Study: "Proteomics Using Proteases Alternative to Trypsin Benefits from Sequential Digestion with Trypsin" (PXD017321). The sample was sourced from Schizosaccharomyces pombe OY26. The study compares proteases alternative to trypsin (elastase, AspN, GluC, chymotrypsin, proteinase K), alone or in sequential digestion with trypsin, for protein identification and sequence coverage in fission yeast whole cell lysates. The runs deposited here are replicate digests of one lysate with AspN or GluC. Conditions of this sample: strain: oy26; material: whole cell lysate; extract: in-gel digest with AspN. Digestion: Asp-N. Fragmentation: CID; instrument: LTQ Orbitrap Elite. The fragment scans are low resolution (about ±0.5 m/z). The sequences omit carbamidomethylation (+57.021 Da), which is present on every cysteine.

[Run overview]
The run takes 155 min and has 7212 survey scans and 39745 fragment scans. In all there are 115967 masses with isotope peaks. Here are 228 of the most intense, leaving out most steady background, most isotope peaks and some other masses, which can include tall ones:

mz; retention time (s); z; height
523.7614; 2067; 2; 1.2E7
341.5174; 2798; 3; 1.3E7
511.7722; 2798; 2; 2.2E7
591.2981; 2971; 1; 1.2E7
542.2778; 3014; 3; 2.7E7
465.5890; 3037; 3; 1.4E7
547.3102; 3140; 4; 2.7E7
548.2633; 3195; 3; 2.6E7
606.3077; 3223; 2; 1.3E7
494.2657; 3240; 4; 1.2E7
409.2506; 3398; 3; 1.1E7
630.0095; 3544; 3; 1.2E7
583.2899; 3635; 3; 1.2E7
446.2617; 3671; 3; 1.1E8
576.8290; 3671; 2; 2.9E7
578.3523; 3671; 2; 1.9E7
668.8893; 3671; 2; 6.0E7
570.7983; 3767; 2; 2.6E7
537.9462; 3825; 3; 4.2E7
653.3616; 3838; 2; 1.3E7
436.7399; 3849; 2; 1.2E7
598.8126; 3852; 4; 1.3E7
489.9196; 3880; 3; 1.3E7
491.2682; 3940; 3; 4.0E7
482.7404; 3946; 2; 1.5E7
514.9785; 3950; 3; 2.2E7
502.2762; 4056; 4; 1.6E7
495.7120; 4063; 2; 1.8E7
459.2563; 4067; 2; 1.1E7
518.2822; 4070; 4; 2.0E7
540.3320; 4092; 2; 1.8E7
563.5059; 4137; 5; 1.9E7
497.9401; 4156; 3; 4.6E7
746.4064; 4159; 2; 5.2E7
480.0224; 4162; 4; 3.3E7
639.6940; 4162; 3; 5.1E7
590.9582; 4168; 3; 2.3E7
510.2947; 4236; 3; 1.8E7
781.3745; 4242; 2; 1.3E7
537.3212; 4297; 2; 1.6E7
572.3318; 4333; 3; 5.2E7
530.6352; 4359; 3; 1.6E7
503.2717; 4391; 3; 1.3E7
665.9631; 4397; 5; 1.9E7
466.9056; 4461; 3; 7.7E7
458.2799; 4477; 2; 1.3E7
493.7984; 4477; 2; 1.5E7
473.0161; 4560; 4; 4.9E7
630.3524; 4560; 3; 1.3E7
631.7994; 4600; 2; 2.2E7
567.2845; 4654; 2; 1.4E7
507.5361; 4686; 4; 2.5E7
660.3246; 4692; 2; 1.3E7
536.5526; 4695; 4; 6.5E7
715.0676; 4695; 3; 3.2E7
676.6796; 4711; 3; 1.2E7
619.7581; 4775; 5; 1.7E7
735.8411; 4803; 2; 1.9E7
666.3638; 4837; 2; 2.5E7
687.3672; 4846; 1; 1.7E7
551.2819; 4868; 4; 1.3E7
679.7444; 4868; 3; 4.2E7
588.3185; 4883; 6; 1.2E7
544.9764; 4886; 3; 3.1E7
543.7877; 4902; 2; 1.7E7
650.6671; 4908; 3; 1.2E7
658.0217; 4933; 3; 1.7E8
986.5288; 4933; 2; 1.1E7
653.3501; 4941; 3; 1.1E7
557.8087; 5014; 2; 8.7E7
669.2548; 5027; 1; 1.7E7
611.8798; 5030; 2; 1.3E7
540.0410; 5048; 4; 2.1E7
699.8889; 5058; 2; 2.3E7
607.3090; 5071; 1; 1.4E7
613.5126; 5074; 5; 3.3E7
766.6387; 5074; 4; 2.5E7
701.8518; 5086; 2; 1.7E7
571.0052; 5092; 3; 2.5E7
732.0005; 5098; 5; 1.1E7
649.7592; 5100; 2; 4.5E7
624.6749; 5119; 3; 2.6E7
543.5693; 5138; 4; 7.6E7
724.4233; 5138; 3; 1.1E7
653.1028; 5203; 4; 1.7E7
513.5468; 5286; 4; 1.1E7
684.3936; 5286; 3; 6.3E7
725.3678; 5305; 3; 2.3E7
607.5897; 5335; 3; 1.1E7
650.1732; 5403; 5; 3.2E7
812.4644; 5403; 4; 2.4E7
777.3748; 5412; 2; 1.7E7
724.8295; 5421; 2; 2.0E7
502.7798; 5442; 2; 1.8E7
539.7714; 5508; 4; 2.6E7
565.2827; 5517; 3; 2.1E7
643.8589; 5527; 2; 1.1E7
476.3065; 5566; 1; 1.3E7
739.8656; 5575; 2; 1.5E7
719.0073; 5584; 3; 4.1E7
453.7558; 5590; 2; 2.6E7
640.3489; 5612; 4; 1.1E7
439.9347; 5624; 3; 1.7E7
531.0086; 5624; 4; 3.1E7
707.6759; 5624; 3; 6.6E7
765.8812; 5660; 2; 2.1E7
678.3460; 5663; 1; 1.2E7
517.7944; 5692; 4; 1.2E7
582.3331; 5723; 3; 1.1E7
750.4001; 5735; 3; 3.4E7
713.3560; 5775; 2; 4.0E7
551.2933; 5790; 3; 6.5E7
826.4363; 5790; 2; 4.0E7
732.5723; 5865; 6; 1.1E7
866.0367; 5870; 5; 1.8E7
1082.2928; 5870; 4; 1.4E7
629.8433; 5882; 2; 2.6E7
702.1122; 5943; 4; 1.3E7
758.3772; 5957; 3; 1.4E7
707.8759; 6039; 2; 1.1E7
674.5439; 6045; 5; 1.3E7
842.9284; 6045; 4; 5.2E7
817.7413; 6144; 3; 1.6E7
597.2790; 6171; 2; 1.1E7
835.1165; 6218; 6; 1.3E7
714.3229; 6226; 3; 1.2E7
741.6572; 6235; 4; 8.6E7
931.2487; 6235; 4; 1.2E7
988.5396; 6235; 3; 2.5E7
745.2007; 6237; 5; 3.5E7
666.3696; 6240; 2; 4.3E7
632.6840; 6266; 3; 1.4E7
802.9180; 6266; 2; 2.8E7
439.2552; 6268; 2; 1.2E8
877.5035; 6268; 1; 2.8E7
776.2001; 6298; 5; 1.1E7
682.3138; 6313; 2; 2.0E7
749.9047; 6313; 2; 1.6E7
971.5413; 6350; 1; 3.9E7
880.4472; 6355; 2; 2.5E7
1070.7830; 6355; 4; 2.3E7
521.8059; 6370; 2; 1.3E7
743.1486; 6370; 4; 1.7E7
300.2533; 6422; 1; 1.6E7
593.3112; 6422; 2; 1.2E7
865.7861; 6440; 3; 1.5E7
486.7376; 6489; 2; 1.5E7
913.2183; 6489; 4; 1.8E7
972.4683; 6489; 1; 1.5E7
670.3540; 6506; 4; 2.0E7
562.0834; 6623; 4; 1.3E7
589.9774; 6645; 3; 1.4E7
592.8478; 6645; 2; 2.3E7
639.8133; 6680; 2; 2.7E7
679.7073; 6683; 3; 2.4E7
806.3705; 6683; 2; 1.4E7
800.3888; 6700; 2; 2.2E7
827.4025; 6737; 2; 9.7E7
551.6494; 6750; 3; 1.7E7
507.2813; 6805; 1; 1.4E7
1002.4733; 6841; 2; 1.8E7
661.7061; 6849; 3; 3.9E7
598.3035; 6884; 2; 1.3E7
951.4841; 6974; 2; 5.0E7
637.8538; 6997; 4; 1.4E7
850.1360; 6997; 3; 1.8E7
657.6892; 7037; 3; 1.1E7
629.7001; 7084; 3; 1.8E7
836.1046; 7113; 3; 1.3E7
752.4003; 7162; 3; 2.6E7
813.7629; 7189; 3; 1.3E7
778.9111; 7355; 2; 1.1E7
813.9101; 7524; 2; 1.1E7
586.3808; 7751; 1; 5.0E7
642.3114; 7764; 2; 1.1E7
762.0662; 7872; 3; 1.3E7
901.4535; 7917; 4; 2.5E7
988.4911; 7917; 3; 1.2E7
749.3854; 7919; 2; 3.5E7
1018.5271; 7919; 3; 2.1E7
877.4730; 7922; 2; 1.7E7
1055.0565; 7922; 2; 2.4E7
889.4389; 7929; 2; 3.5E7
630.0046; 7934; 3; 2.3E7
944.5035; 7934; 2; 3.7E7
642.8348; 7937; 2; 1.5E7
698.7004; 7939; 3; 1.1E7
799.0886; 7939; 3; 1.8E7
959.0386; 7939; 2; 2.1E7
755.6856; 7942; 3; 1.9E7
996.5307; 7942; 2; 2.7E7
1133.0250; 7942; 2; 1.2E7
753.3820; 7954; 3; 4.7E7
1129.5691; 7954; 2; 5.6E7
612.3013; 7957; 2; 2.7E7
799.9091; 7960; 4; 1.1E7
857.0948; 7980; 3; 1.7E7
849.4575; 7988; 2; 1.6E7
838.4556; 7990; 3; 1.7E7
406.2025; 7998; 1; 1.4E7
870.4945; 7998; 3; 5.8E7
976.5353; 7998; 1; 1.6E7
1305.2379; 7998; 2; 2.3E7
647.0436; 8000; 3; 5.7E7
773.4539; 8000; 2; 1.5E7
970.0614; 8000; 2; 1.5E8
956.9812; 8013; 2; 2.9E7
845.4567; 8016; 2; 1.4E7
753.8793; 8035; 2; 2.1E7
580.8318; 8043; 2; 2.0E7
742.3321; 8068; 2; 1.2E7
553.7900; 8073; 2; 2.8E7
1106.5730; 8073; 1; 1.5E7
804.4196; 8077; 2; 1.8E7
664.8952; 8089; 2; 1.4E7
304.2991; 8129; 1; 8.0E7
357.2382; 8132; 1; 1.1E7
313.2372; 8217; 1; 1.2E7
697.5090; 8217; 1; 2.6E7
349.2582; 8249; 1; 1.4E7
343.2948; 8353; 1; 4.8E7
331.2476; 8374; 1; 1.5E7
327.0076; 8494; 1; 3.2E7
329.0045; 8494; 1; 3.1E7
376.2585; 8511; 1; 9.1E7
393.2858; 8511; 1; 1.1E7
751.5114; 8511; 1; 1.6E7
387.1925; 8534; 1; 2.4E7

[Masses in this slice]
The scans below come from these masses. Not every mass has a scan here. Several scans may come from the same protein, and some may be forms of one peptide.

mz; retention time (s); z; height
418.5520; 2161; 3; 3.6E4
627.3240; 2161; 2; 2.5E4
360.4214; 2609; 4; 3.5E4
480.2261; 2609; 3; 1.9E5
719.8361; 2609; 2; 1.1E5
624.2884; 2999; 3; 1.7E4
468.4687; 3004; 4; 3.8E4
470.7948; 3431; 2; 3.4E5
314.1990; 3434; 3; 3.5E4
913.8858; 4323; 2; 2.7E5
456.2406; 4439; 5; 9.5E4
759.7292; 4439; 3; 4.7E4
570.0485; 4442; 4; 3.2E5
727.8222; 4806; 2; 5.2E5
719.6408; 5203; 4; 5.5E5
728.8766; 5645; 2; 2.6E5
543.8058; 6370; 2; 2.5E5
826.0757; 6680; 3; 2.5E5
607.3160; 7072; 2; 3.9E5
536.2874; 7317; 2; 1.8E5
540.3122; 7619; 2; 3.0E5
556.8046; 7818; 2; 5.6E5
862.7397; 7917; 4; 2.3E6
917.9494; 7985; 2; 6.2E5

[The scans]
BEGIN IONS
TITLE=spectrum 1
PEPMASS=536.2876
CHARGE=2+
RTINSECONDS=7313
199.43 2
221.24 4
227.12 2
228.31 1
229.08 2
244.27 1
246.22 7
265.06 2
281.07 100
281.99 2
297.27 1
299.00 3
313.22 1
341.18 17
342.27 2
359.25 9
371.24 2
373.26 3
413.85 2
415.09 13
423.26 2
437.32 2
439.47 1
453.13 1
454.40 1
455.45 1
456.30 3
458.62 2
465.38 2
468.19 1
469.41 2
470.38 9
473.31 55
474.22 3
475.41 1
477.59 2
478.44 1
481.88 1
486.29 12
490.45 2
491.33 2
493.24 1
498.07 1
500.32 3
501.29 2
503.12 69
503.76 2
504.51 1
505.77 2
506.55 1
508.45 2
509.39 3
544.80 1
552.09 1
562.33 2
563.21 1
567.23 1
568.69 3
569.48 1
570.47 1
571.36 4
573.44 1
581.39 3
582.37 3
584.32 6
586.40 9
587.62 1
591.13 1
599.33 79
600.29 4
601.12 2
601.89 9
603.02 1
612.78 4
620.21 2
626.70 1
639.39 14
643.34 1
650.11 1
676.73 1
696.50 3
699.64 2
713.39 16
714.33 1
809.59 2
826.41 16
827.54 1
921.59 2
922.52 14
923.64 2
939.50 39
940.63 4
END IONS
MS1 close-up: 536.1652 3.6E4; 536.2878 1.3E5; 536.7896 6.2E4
Assigned peaks:
246.22 y2+ +IN
359.25 y3+ +L
473.31 y4+ +N
586.40 y5+ +L
373.26 b3+ +DQE
486.29 b4+ +L
599.33 b5+ +L
713.39 b6+ +N
826.41 b7+ +L
939.50 b8+ +I
341.18 y3-H2O+
456.30 y4-NH3+
227.12 b2-NH3+
581.39 b5-H2O+
582.37 b5-NH3+
696.50 b6-NH3+
922.52 b8-NH3+
571.36 a5+
474.22 y4+ isotope
600.29 b5+ isotope
714.33 b6+ isotope
827.54 b7+ isotope
923.64 b8-NH3+ isotope
940.63 b8+ isotope
Ranking:
1. DQELLNLIN [99%]

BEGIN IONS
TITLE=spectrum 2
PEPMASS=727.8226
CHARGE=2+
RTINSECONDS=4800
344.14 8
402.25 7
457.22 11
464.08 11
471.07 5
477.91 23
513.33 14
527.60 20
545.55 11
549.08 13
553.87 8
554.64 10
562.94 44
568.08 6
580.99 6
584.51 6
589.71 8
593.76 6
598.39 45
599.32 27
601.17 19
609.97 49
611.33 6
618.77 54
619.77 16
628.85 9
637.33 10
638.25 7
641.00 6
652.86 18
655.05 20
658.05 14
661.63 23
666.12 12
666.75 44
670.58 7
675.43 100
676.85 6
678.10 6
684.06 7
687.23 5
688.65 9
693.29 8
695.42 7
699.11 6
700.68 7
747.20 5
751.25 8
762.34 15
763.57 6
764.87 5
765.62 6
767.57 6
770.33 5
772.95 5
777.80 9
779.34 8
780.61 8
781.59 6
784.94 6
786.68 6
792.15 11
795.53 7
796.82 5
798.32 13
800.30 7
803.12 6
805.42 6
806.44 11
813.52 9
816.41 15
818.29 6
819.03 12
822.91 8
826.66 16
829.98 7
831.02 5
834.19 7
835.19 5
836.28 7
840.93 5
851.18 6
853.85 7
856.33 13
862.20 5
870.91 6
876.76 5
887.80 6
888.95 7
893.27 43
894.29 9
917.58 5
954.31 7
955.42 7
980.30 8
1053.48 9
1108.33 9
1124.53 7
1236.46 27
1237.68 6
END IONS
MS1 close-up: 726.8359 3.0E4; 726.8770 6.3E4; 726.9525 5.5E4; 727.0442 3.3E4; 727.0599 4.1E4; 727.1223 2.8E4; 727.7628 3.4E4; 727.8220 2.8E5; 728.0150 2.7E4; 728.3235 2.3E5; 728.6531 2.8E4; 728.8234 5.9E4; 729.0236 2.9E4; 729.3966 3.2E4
Assigned peaks:
693.29 y6+
856.33 y7+ +Y
471.07 b4+
762.34 b6+ +QY
893.27 b7+ +M
980.30 b8+ +S
1108.33 b9+ +Q
554.64 b9++
1236.46 b10+ +Q
618.77 b10++
675.43 b11++ +I
457.22 y4-H2O+
894.29 b7+ isotope
Ranking:
1. DHFAQYMSQQIS [99%]

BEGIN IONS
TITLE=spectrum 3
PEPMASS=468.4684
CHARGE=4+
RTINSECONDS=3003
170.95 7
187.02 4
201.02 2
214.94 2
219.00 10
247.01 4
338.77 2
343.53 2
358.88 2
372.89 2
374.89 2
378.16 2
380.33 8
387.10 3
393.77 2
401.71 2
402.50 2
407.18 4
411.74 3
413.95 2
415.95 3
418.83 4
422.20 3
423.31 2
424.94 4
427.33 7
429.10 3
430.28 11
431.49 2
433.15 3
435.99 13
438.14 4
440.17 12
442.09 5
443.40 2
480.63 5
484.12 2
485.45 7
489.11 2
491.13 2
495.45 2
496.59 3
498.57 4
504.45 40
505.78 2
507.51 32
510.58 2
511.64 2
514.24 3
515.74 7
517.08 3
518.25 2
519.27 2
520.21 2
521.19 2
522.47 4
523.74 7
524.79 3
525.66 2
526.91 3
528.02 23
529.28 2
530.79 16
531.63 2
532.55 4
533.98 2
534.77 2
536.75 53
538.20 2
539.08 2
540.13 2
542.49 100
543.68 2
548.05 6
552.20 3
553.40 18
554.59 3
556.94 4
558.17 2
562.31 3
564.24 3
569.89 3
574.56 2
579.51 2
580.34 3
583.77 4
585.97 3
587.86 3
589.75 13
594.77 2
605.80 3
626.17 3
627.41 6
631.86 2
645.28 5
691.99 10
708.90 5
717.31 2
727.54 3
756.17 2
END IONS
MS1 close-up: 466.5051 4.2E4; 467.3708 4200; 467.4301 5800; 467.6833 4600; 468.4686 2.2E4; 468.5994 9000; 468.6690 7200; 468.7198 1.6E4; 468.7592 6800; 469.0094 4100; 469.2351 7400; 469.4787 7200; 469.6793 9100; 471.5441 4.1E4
Assigned peaks:
435.99 y8++
380.33 y10+++ +MH
542.49 y15+++
247.01 b2+ +DM
219.00 a2+
504.45 y9++ or y14+++
691.99 y12++ or b13++
Ranking:
1. DMNGAEDMHGRAPQITK [90%]

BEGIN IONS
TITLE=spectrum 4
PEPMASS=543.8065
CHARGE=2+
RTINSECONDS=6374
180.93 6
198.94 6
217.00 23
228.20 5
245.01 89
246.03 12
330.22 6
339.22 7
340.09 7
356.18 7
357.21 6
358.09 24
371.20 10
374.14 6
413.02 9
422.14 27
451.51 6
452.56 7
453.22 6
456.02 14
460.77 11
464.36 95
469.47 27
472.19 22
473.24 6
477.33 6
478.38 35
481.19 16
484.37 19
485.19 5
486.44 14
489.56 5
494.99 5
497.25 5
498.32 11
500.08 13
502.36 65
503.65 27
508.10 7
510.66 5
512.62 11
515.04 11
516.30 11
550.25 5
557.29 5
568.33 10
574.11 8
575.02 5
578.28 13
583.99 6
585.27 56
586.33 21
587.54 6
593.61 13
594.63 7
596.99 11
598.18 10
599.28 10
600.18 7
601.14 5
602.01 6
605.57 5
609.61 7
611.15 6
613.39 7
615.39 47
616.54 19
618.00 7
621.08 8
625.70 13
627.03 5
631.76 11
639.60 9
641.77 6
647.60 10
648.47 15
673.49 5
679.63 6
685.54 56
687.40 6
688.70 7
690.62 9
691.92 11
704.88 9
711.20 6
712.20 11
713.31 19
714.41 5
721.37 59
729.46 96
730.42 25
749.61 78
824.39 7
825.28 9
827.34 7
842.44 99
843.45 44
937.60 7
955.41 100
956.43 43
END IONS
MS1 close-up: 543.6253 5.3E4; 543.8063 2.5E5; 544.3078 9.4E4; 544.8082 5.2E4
Assigned peaks:
374.14 y3+ +ELL
502.36 y4+ +K
615.39 y5+ +L
729.46 y6+ +N
486.44 y8++ +EI
245.01 b2+ +DE
358.09 b3+ +I
472.19 b4+ +N
585.27 b5+ +L
713.31 b6+ +K
955.41 b8+ +EL
478.38 b8++
217.00 a2+
330.22 a3+
557.29 a5+
842.44 y7+ or b7+
473.24 b4+ isotope
586.33 b5+ isotope
616.54 y5+ isotope
714.41 b6+ isotope
730.42 y6+ isotope
956.43 b8+ isotope
Ranking:
1. DEINLKELL [90%]
2. LENDLKELI [5%]
Different peptides fit this precursor.

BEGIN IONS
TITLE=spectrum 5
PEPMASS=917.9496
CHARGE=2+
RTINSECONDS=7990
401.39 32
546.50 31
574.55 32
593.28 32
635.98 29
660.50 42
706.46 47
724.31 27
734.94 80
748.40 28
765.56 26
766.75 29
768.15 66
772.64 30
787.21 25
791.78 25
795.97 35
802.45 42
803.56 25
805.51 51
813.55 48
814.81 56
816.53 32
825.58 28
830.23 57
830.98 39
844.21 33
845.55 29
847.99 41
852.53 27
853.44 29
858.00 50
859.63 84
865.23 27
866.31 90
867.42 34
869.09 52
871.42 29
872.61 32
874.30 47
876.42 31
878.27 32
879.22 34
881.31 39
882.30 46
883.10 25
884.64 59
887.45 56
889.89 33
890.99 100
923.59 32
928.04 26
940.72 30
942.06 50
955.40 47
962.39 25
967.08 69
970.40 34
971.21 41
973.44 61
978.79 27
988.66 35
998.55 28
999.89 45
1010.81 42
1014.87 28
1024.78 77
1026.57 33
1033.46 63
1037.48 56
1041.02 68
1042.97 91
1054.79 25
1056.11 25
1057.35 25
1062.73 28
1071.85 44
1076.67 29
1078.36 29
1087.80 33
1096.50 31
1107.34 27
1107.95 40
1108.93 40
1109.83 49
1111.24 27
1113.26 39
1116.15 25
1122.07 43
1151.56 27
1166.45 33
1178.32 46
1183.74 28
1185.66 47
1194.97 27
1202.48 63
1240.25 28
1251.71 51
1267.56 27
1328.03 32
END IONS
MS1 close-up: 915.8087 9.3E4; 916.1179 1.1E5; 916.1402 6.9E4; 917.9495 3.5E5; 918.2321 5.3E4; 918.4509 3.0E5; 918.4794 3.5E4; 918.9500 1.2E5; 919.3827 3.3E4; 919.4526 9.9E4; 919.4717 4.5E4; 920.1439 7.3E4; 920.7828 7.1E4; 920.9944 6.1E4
Assigned peaks: none
Ranking: not identified

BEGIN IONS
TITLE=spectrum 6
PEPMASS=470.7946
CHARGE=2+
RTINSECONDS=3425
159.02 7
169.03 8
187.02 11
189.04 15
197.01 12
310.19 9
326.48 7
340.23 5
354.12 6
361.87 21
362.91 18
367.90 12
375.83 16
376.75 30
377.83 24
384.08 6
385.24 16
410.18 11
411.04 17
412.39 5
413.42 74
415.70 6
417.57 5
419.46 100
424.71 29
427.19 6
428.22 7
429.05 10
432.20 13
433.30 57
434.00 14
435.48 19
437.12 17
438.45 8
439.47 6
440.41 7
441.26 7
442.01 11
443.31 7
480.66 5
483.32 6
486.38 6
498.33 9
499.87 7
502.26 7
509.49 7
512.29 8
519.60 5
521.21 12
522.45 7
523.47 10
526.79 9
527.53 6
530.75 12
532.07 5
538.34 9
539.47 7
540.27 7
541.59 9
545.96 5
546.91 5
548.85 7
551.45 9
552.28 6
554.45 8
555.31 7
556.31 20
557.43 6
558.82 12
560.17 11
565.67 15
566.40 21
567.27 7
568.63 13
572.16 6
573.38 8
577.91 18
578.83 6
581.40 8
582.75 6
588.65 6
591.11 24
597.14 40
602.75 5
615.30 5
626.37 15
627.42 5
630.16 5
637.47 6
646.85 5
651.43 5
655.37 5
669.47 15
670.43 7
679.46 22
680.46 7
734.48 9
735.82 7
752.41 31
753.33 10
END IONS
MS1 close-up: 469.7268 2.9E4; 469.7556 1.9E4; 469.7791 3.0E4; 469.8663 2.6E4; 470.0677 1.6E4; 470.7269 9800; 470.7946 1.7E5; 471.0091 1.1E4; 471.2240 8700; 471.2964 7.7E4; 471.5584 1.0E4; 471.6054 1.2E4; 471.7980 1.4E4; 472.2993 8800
Assigned peaks:
189.04 y2+ +IG
385.24 y4+ +PV
498.33 y5+ +L
626.37 y6+ +K
413.42 y8++ +AK
187.02 b2+ +DA
443.31 b4+ +KK
556.31 b5+ +L
752.41 b7+ +PV
376.75 b7++
433.30 b8++ +I
169.03 b2-H2O+
538.34 b5-H2O+
734.48 b7-H2O+
159.02 a2+
557.43 b5+ isotope
627.42 y6+ isotope
753.33 b7+ isotope
Ranking:
1. DAKKLPVIG [99%]

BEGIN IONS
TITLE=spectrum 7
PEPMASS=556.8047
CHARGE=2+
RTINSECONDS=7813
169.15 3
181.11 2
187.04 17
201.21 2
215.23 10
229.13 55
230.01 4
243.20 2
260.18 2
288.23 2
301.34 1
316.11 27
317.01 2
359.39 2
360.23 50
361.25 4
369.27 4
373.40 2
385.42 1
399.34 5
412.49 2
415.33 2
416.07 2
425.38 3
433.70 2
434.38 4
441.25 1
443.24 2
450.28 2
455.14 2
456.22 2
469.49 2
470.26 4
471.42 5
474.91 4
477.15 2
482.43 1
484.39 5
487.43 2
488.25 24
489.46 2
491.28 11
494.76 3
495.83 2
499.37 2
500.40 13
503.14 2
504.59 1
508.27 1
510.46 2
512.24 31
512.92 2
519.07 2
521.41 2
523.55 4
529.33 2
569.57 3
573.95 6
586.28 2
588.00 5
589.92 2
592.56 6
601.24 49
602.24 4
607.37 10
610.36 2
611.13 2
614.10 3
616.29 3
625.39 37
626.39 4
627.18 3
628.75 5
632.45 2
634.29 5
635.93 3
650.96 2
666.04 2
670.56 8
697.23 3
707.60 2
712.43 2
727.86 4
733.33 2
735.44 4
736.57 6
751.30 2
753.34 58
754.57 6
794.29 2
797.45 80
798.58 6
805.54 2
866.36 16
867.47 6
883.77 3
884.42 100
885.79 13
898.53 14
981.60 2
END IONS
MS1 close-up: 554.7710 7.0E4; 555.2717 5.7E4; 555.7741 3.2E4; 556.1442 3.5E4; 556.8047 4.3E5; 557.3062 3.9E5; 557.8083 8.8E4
Assigned peaks:
229.13 y2+ +PL
360.23 y3+ +M
488.25 y4+ +Q
601.24 y5+ +L
797.45 y7+ +PV
898.53 y8+ +T
215.23 b2+ +DV
316.11 b3+ +T
512.24 b5+ +PV
625.39 b6+ +L
753.34 b7+ +Q
884.42 b8+ +M
981.60 b9+ +P
470.26 y4-H2O+
607.37 b6-H2O+
735.44 b7-H2O+
866.36 b8-H2O+
187.04 a2+
288.23 a3+
361.25 y3+ isotope
602.24 y5+ isotope
626.39 b6+ isotope
798.58 y7+ isotope
Ranking:
1. DVTPVLQMPL [99%]

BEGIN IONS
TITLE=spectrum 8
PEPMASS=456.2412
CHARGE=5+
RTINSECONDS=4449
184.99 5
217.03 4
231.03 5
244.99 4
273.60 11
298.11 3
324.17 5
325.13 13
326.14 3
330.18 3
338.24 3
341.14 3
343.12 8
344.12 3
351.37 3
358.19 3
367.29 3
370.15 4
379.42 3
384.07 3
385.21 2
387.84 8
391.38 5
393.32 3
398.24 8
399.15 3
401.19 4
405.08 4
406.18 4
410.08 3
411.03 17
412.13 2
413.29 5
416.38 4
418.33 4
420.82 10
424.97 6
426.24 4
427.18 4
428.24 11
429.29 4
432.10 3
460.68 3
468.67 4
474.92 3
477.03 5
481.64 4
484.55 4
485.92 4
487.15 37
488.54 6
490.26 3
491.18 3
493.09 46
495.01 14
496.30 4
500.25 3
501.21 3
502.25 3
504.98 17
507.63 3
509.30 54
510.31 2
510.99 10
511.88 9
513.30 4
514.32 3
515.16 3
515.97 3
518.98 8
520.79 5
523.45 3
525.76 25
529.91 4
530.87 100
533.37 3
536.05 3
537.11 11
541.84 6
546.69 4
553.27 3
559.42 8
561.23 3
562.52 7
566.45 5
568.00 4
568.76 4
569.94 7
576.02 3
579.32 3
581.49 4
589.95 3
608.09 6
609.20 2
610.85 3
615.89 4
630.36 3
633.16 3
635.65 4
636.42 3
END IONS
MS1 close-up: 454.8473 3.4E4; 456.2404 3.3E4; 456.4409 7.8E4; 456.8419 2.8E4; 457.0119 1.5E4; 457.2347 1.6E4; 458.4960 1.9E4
Assigned peaks:
273.60 y4++
387.84 y6++ +VE
495.01 y8++ +TL
411.03 y10+++ +NK
493.09 y12+++ +FV
530.87 y13+++ +N
428.24 y3-NH3+
429.29 y3-NH3+ isotope
Ranking:
1. DEKWQNFVNKTLVETRNR [95%]

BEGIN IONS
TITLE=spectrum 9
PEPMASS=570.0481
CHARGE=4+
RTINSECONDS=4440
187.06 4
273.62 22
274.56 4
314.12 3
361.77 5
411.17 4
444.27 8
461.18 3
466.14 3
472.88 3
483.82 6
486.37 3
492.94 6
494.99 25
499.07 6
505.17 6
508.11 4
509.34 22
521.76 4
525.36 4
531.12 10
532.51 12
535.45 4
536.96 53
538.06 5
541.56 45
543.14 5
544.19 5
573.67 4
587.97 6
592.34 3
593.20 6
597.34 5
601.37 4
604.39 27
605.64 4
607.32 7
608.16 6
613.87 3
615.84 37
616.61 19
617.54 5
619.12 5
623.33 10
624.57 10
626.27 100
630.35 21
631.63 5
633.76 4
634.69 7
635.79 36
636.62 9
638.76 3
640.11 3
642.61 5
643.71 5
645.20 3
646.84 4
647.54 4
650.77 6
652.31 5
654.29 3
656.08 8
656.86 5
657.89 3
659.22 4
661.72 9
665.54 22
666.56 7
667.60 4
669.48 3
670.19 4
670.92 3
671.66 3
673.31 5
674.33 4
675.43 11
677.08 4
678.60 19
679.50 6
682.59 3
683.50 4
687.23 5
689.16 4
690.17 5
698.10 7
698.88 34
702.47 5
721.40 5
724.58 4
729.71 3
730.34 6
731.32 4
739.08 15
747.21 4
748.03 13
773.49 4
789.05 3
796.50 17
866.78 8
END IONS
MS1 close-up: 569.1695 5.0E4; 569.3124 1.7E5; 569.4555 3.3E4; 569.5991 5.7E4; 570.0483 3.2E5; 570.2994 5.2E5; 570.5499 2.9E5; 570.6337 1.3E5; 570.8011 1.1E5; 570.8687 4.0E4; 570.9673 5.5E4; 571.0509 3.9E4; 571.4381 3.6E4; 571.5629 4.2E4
Assigned peaks:
273.62 y4++
675.43 y5+ +E
494.99 y8++ +TLV
615.84 y10++ +NK
665.54 y11++ +V
739.08 y12++ +F
635.79 y15+++ +WQN
678.60 y16+++ +K
531.12 y13+++ or a4+
Ranking:
1. DEKWQNFVNKTLVETRNR [99%]

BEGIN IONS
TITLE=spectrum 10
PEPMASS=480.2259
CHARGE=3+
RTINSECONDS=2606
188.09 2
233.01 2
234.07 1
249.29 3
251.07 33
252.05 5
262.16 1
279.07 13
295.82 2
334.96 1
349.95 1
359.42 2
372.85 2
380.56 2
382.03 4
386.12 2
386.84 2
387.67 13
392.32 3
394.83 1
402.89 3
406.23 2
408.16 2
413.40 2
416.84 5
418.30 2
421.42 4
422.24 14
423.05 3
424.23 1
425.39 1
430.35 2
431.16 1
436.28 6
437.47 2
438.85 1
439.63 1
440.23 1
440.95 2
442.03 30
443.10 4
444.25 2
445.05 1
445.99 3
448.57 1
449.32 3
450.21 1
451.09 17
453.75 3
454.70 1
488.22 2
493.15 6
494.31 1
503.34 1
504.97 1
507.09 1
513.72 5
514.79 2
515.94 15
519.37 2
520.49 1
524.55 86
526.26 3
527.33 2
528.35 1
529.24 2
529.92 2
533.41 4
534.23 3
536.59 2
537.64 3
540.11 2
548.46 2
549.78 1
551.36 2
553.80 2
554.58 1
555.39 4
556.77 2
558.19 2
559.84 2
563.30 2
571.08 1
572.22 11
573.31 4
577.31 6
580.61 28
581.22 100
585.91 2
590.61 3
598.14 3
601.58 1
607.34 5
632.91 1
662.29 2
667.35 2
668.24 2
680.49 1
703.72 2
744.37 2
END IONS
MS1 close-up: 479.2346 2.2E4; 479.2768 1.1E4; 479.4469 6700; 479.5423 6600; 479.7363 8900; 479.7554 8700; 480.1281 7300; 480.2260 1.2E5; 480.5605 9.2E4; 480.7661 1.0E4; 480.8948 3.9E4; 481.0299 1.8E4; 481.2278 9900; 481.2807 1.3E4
Assigned peaks:
406.23 y3+ +CAR
493.15 y4+ +S
607.34 y5+ +N
451.09 y7++ +RH
524.55 y8++ +F
581.22 y9++ +L
387.67 y9+++
279.07 b2+ +DY
422.24 b10+++
251.07 a2+
442.03 y10+++ or y7-H2O++
572.22 y9-NH3++ or y9-H2O++
494.31 y4+ isotope
Ranking:
1. DYLFRHNSCAR [99%]

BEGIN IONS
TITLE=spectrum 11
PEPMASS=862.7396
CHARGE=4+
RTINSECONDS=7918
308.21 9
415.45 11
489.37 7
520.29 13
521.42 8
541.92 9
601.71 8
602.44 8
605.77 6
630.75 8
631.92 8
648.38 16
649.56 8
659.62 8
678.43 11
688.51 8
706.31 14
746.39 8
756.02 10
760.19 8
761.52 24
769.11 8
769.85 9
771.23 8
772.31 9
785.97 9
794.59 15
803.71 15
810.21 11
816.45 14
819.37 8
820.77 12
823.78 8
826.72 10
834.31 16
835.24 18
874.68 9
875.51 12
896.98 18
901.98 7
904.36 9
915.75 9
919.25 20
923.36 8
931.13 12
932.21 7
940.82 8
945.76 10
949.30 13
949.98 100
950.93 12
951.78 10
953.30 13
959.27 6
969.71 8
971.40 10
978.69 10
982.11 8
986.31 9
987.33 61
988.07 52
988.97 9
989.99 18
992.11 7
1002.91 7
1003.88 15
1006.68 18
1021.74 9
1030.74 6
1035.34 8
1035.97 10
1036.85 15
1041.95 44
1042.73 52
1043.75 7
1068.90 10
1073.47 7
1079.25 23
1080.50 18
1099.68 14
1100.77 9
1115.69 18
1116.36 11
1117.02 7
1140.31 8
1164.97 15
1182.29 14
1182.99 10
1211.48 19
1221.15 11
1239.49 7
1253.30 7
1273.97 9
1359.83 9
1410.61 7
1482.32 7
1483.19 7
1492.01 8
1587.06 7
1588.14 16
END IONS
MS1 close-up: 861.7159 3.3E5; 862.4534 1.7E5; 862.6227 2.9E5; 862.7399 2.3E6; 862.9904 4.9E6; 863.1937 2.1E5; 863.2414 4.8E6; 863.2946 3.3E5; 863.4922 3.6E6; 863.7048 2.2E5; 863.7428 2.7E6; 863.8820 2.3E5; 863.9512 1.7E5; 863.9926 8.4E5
Assigned peaks:
520.29 y5+
648.38 y6+ +K
761.52 y7+ +L
874.68 y8+ +L
1115.69 y10+ +KI
1587.06 y14+
949.98 y25+++
1041.95 y27+++ +YL
489.37 b4+
602.44 b5+ +L
1492.01 b13+
746.39 b13++
969.71 y9-H2O+
308.21 b3-H2O+
987.33 y26+++ or y9+
649.56 y6+ isotope
Ranking:
1. DPIYLGTMLRLFAEKIPVFQKILLKPSTES [99%]

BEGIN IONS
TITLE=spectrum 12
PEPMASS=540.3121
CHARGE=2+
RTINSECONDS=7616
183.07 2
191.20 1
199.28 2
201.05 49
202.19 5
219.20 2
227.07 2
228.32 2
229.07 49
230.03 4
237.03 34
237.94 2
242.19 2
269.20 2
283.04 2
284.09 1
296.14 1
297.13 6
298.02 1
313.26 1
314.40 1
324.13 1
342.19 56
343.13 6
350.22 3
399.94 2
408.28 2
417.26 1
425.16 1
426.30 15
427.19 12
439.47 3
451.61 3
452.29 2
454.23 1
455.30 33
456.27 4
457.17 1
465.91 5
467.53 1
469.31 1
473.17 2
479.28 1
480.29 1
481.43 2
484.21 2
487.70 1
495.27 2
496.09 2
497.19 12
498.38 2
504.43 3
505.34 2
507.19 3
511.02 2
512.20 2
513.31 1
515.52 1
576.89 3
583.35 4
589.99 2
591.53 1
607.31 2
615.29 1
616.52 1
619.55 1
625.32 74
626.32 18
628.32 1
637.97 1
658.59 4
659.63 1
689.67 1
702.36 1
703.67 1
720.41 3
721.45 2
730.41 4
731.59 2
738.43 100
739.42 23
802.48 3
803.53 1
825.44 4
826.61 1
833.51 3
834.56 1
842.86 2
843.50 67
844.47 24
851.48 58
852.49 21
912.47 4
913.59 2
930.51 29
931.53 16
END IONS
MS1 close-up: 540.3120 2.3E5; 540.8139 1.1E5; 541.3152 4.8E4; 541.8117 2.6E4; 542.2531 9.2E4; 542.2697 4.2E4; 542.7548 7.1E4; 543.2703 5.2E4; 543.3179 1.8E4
Assigned peaks:
237.03 y2+ +SM
350.22 y3+ +I
497.19 y4+ +F
625.32 y5+ +K
738.43 y6+ +L
851.48 y7+ +L
426.30 y7++
229.07 b2+ +DL
342.19 b3+ +L
455.30 b4+ +L
583.35 b5+ +K
730.41 b6+ +F
843.50 b7+ +I
930.51 b8+ +S
607.31 y5-H2O+
720.41 y6-H2O+
833.51 y7-H2O+
825.44 b7-H2O+
912.47 b8-H2O+
201.05 a2+
456.27 b4+ isotope
498.38 y4+ isotope
626.32 y5+ isotope
721.45 y6-H2O+ isotope
731.59 b6+ isotope
739.42 y6+ isotope
826.61 b7-H2O+ isotope
834.56 y7-H2O+ isotope
844.47 b7+ isotope
852.49 y7+ isotope
931.53 b8+ isotope
Ranking:
1. DLLLKFISM [99%]

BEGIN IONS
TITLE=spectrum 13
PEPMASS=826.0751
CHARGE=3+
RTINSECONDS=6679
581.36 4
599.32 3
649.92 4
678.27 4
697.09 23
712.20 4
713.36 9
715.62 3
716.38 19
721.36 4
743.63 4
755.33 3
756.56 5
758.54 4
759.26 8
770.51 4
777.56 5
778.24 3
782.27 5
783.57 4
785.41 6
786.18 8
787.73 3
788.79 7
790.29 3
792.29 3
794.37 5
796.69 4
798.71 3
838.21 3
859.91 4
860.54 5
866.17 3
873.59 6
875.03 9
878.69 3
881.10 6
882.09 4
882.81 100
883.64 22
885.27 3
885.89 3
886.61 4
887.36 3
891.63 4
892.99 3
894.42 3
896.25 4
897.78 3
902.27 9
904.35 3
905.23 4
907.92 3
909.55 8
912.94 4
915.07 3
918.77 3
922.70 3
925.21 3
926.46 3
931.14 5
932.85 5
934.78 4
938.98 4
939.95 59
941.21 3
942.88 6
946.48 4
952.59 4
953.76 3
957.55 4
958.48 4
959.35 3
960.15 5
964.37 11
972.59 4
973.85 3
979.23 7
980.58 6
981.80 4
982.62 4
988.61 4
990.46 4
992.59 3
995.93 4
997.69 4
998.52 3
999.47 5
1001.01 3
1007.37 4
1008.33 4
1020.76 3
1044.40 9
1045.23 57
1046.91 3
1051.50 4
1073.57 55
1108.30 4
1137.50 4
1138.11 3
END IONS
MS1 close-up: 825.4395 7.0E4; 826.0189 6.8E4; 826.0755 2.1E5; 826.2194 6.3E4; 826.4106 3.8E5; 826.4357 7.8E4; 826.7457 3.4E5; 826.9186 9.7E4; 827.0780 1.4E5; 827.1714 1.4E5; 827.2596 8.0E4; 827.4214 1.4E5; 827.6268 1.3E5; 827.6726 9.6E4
Assigned peaks:
882.81 y15++
939.95 y16++ +N
1044.40 y18++ +PL
697.09 y18+++
599.32 b6+
1051.50 b10+
909.55 b17++
713.36 b7+ or y12++
Ranking:
1. DSEGPLNPLQASYFAKVNEHFL [99%]

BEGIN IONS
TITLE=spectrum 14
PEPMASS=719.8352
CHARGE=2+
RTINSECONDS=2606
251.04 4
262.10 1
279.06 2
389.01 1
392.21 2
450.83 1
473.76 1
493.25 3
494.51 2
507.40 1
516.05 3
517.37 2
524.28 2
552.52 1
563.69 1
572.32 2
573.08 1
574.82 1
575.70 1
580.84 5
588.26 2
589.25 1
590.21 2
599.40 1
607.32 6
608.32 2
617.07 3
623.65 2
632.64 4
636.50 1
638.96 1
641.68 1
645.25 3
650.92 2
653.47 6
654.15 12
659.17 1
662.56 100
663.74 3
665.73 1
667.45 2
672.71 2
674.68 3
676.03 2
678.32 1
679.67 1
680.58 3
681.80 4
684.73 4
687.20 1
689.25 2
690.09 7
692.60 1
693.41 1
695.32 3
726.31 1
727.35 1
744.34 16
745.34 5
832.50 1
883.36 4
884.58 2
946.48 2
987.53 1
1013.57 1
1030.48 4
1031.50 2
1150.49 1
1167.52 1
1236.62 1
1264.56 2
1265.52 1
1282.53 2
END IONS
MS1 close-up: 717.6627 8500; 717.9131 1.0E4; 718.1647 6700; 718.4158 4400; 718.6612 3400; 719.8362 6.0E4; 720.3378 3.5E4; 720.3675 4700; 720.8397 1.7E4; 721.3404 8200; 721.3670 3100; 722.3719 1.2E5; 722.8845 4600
Same neutral mass as scan 10, at another charge and at about the same time. Shared peaks include that scan's b2+, y4+, y5+ and y9++.
Assigned peaks:
493.25 y4+
607.32 y5+ +N
744.34 y6+ +H
580.84 y9++ +LFR
662.56 y10++ +Y
279.06 b2+ +DY
392.21 b3+ +L
695.32 b5+ +FR
1264.56 b10+
590.21 y5-NH3+
883.36 y7-NH3+
1030.48 y8-NH3+
653.47 y10-H2O++
654.15 y10-NH3++
251.04 a2+
608.32 y5+ isotope
745.34 y6+ isotope
1031.50 y8-NH3+ isotope
1265.52 b10+ isotope
Ranking:
1. DYLFRHNSCAR [99%]

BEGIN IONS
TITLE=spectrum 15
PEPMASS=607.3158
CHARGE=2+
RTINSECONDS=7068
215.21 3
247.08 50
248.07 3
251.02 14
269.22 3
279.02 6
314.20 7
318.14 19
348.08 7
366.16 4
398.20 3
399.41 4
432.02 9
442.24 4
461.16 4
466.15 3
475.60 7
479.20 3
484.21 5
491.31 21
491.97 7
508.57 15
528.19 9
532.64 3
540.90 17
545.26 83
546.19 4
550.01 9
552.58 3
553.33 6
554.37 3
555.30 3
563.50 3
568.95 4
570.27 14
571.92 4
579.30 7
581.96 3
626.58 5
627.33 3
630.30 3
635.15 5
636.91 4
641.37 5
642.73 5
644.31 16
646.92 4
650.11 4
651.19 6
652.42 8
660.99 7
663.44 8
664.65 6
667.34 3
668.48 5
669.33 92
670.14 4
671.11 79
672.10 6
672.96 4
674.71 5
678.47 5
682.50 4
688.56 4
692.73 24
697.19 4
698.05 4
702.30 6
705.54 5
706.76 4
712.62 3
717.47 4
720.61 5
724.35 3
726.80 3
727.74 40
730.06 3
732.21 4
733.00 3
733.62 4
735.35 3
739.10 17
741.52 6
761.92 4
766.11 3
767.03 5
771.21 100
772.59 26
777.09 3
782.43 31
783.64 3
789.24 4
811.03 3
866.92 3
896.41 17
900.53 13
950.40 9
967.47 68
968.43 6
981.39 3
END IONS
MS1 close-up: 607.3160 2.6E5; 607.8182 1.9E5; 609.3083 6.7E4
Assigned peaks:
247.08 y2+ +PM
318.14 y3+ +A
432.02 y4+ +N
545.26 y5+ +L
644.31 y6+ +V
900.53 y8+ +QQ
314.20 b3+ +DVV
442.24 b4+ +Q
570.27 b5+ +Q
669.33 b6+ +V
782.43 b7+ +L
896.41 b8+ +N
967.47 b9+ +A
528.19 y5-NH3+
627.33 y6-NH3+
553.33 b5-NH3+
950.40 b9-NH3+
546.19 y5+ isotope
554.37 b5-NH3+ isotope
670.14 b6+ isotope
968.43 b9+ isotope
Ranking:
1. DVVQQVLNAPM [99%]

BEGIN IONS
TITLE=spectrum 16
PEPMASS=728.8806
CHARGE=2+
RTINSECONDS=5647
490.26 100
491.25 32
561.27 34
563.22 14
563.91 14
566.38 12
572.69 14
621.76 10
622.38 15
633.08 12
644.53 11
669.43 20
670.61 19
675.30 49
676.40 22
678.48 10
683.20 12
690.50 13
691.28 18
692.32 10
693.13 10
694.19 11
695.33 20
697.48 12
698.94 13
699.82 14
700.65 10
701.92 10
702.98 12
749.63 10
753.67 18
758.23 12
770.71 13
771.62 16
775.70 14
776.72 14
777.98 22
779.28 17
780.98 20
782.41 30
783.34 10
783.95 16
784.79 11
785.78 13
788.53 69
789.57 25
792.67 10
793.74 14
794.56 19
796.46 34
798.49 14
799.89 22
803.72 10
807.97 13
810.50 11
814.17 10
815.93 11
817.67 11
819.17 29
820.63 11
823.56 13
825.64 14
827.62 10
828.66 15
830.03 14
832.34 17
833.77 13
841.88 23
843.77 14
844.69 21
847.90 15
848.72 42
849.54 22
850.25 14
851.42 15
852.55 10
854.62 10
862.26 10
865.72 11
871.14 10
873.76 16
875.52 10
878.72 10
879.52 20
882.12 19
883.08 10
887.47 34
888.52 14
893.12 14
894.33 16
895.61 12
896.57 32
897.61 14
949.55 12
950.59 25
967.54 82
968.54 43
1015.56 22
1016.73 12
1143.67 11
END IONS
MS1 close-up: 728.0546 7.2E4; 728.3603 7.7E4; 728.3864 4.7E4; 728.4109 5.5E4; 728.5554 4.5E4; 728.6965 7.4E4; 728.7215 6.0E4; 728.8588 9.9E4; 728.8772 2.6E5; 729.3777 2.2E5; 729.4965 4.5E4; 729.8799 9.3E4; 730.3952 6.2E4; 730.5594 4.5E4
Against scan 15, this peptide measures about 243.13 Da heavier. Shared peaks include that scan's b6+, b7+, b8+ and b9+. Moved by the same mass: scan 15's y2+ to 490.26 (y4+ here), y3+ to 561.27 (y5+ here), y4+ to 675.30 (y6+ here), y5+ to 788.53 (y7+ here), y6+ to 887.47 (y8+ here).
Assigned peaks:
490.26 y4+
561.27 y5+ +A
675.30 y6+ +N
788.53 y7+ +L
887.47 y8+ +V
1015.56 y9+ +Q
1143.67 y10+ +Q
669.43 b6+
782.41 b7+ +L
896.57 b8+ +N
967.54 b9+ +A
879.52 b8-NH3+
949.55 b9-H2O+
491.25 y4+ isotope
676.40 y6+ isotope
783.34 b7+ isotope
789.57 y7+ isotope
888.52 y8+ isotope
897.61 b8+ isotope
968.54 b9+ isotope
1016.73 y9+ isotope
Ranking:
1. DVVQQVLNAPMDK [99%]

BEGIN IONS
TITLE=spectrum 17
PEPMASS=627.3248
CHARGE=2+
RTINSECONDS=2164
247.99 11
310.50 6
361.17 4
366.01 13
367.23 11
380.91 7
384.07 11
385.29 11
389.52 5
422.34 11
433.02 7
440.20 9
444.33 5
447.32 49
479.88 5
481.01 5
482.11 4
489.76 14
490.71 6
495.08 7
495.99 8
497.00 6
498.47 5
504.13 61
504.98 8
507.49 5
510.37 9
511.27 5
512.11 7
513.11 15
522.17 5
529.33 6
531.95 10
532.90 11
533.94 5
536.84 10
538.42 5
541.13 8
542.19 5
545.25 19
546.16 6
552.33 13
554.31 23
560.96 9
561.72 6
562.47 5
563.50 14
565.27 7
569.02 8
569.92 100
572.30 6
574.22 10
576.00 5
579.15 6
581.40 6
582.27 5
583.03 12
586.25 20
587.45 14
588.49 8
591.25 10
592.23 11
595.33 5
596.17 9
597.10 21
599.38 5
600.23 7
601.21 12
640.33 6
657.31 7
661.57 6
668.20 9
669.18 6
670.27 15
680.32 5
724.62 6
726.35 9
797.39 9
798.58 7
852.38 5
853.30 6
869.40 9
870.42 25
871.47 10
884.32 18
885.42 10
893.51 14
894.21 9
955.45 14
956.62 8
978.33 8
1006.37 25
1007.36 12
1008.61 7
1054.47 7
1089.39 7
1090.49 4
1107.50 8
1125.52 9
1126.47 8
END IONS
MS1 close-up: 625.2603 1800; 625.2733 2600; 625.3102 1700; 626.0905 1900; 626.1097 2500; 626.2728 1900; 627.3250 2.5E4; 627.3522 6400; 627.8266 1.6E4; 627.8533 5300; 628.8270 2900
Assigned peaks:
247.99 y2+ +TK
361.17 y3+ +I
586.25 y5+ +PQ
657.31 y6+ +A
870.42 y8+ +GR
569.92 y10++ +MH
384.07 b3+ +DMH
597.10 b5+ +GR
668.20 b6+ +A
447.32 b8++ +PQ
1006.37 b9+ +I
1107.50 b10+ +T
852.38 y8-H2O+
853.30 y8-NH3+
366.01 b3-H2O+
579.15 b5-H2O+
1089.39 b10-H2O+
504.13 y9++ or b9++
871.47 y8+ isotope
Ranking:
1. DMHGRAPQITK [99%]

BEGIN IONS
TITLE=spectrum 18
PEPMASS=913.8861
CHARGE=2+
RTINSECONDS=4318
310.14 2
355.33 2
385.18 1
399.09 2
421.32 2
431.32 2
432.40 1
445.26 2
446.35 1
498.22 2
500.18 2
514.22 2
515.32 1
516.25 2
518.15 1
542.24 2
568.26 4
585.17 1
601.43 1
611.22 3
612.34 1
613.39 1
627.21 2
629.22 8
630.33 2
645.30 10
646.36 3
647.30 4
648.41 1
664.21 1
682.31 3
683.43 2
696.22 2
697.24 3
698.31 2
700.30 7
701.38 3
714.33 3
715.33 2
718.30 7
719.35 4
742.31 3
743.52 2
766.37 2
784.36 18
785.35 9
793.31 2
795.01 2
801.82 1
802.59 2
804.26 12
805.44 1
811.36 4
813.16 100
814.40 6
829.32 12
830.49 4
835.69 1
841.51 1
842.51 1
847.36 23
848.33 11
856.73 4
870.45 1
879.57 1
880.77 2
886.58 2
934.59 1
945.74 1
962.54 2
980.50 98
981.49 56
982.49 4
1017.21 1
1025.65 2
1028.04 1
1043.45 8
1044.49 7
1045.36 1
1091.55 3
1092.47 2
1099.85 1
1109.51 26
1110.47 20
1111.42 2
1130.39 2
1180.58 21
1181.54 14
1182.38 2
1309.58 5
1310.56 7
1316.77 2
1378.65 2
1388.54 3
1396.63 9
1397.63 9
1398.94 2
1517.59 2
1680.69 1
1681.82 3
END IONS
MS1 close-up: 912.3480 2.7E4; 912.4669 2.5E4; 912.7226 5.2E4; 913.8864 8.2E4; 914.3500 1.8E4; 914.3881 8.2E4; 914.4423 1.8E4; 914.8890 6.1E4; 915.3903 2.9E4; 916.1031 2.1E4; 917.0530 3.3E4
Assigned peaks:
310.14 y2+ +YK
568.26 y4+ +EE
697.24 y5+ +E
784.36 y6+ +S
980.50 y8+ +PV
1109.51 y9+ +E
1180.58 y10+ +A
1309.58 y11+ +E
1396.63 y12+ +S
813.16 y14++ +PM
647.30 b6+
718.30 b7+ +A
847.36 b8+ +E
1043.45 b10+ +PV
1388.54 b13+ +SEE
1517.59 b14+ +E
766.37 y6-H2O+
1091.55 y9-H2O+
629.22 b6-H2O+
700.30 b7-H2O+
829.32 b8-H2O+
630.33 b6-H2O+ isotope
648.41 b6+ isotope
701.38 b7-H2O+ isotope
719.35 b7+ isotope
785.35 y6+ isotope
830.49 b8-H2O+ isotope
848.33 b8+ isotope
981.49 y8+ isotope
1110.47 y9+ isotope
1181.54 y10+ isotope
1397.63 y12+ isotope
Ranking:
1. DSPMSEAEPVSEEEYK [99%]

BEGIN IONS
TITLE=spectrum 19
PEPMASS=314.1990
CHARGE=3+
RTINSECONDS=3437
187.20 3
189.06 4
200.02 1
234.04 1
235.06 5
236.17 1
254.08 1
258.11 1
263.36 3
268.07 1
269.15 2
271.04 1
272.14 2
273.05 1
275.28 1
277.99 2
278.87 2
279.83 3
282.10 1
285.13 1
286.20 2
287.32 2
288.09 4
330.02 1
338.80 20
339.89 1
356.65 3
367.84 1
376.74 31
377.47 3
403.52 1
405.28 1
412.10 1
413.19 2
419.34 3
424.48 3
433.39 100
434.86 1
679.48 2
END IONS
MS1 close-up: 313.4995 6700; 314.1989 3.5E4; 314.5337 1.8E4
Same neutral mass as scan 6, at another charge and at about the same time. The peaks in common include that scan's b2+, b7++, b8++, y2+ and y8++.
Assigned peaks:
189.06 y2+ +IG
288.09 y3+ +V
413.19 y8++
187.20 b2+ +DA
278.87 b5++ +KKL
376.74 b7++ +PV
433.39 b8++ +I
Ranking:
1. DAKKLPVIG [99%]

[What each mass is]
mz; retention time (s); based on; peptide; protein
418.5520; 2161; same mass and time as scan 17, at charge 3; DMHGRAPQITK; ekc1
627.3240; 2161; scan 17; DMHGRAPQITK; ekc1
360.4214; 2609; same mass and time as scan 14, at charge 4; DYLFRHNSCAR; ekc1
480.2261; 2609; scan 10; DYLFRHNSCAR; ekc1
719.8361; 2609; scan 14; DYLFRHNSCAR; ekc1
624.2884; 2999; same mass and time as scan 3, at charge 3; DMNGAEDMHGRAPQITK; ekc1
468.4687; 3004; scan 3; DMNGAEDMHGRAPQITK; ekc1
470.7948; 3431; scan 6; DAKKLPVIG; ekc1
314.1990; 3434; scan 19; DAKKLPVIG; ekc1
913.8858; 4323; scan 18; DSPMSEAEPVSEEEYK; ekc1
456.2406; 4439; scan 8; DEKWQNFVNKTLVETRNR; ekc1
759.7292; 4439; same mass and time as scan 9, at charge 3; DEKWQNFVNKTLVETRNR; ekc1
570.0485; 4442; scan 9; DEKWQNFVNKTLVETRNR; ekc1
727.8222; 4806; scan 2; DHFAQYMSQQIS; ekc1
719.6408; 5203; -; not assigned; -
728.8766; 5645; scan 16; DVVQQVLNAPMDK; ekc1
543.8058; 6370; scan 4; DEINLKELL; ekc1
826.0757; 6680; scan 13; DSEGPLNPLQASYFAKVNEHFL; ekc1
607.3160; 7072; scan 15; DVVQQVLNAPM; ekc1
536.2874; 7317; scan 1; DQELLNLIN; ekc1
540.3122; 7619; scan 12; DLLLKFISM; ekc1
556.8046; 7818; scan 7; DVTPVLQMPL; ekc1
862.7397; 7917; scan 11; DPIYLGTMLRLFAEKIPVFQKILLKPSTES; ekc1
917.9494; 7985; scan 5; not assigned; -

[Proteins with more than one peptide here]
- Scans 1, 2, 3, 4, 6, 7, 8, 9, 10, 11, 12, 13, 14, 15, 16, 17, 18 and 19: 15 peptides of Extragenic suppressor of kinetochore protein 1 (ekc1, O74511). These scans cover residues 26-34, 124-145, 177-185, 296-305, 314-343, 396-406, 433-449, 458-473, 505-513, 548-560, 624-650 and 747-758 of its 838 residues.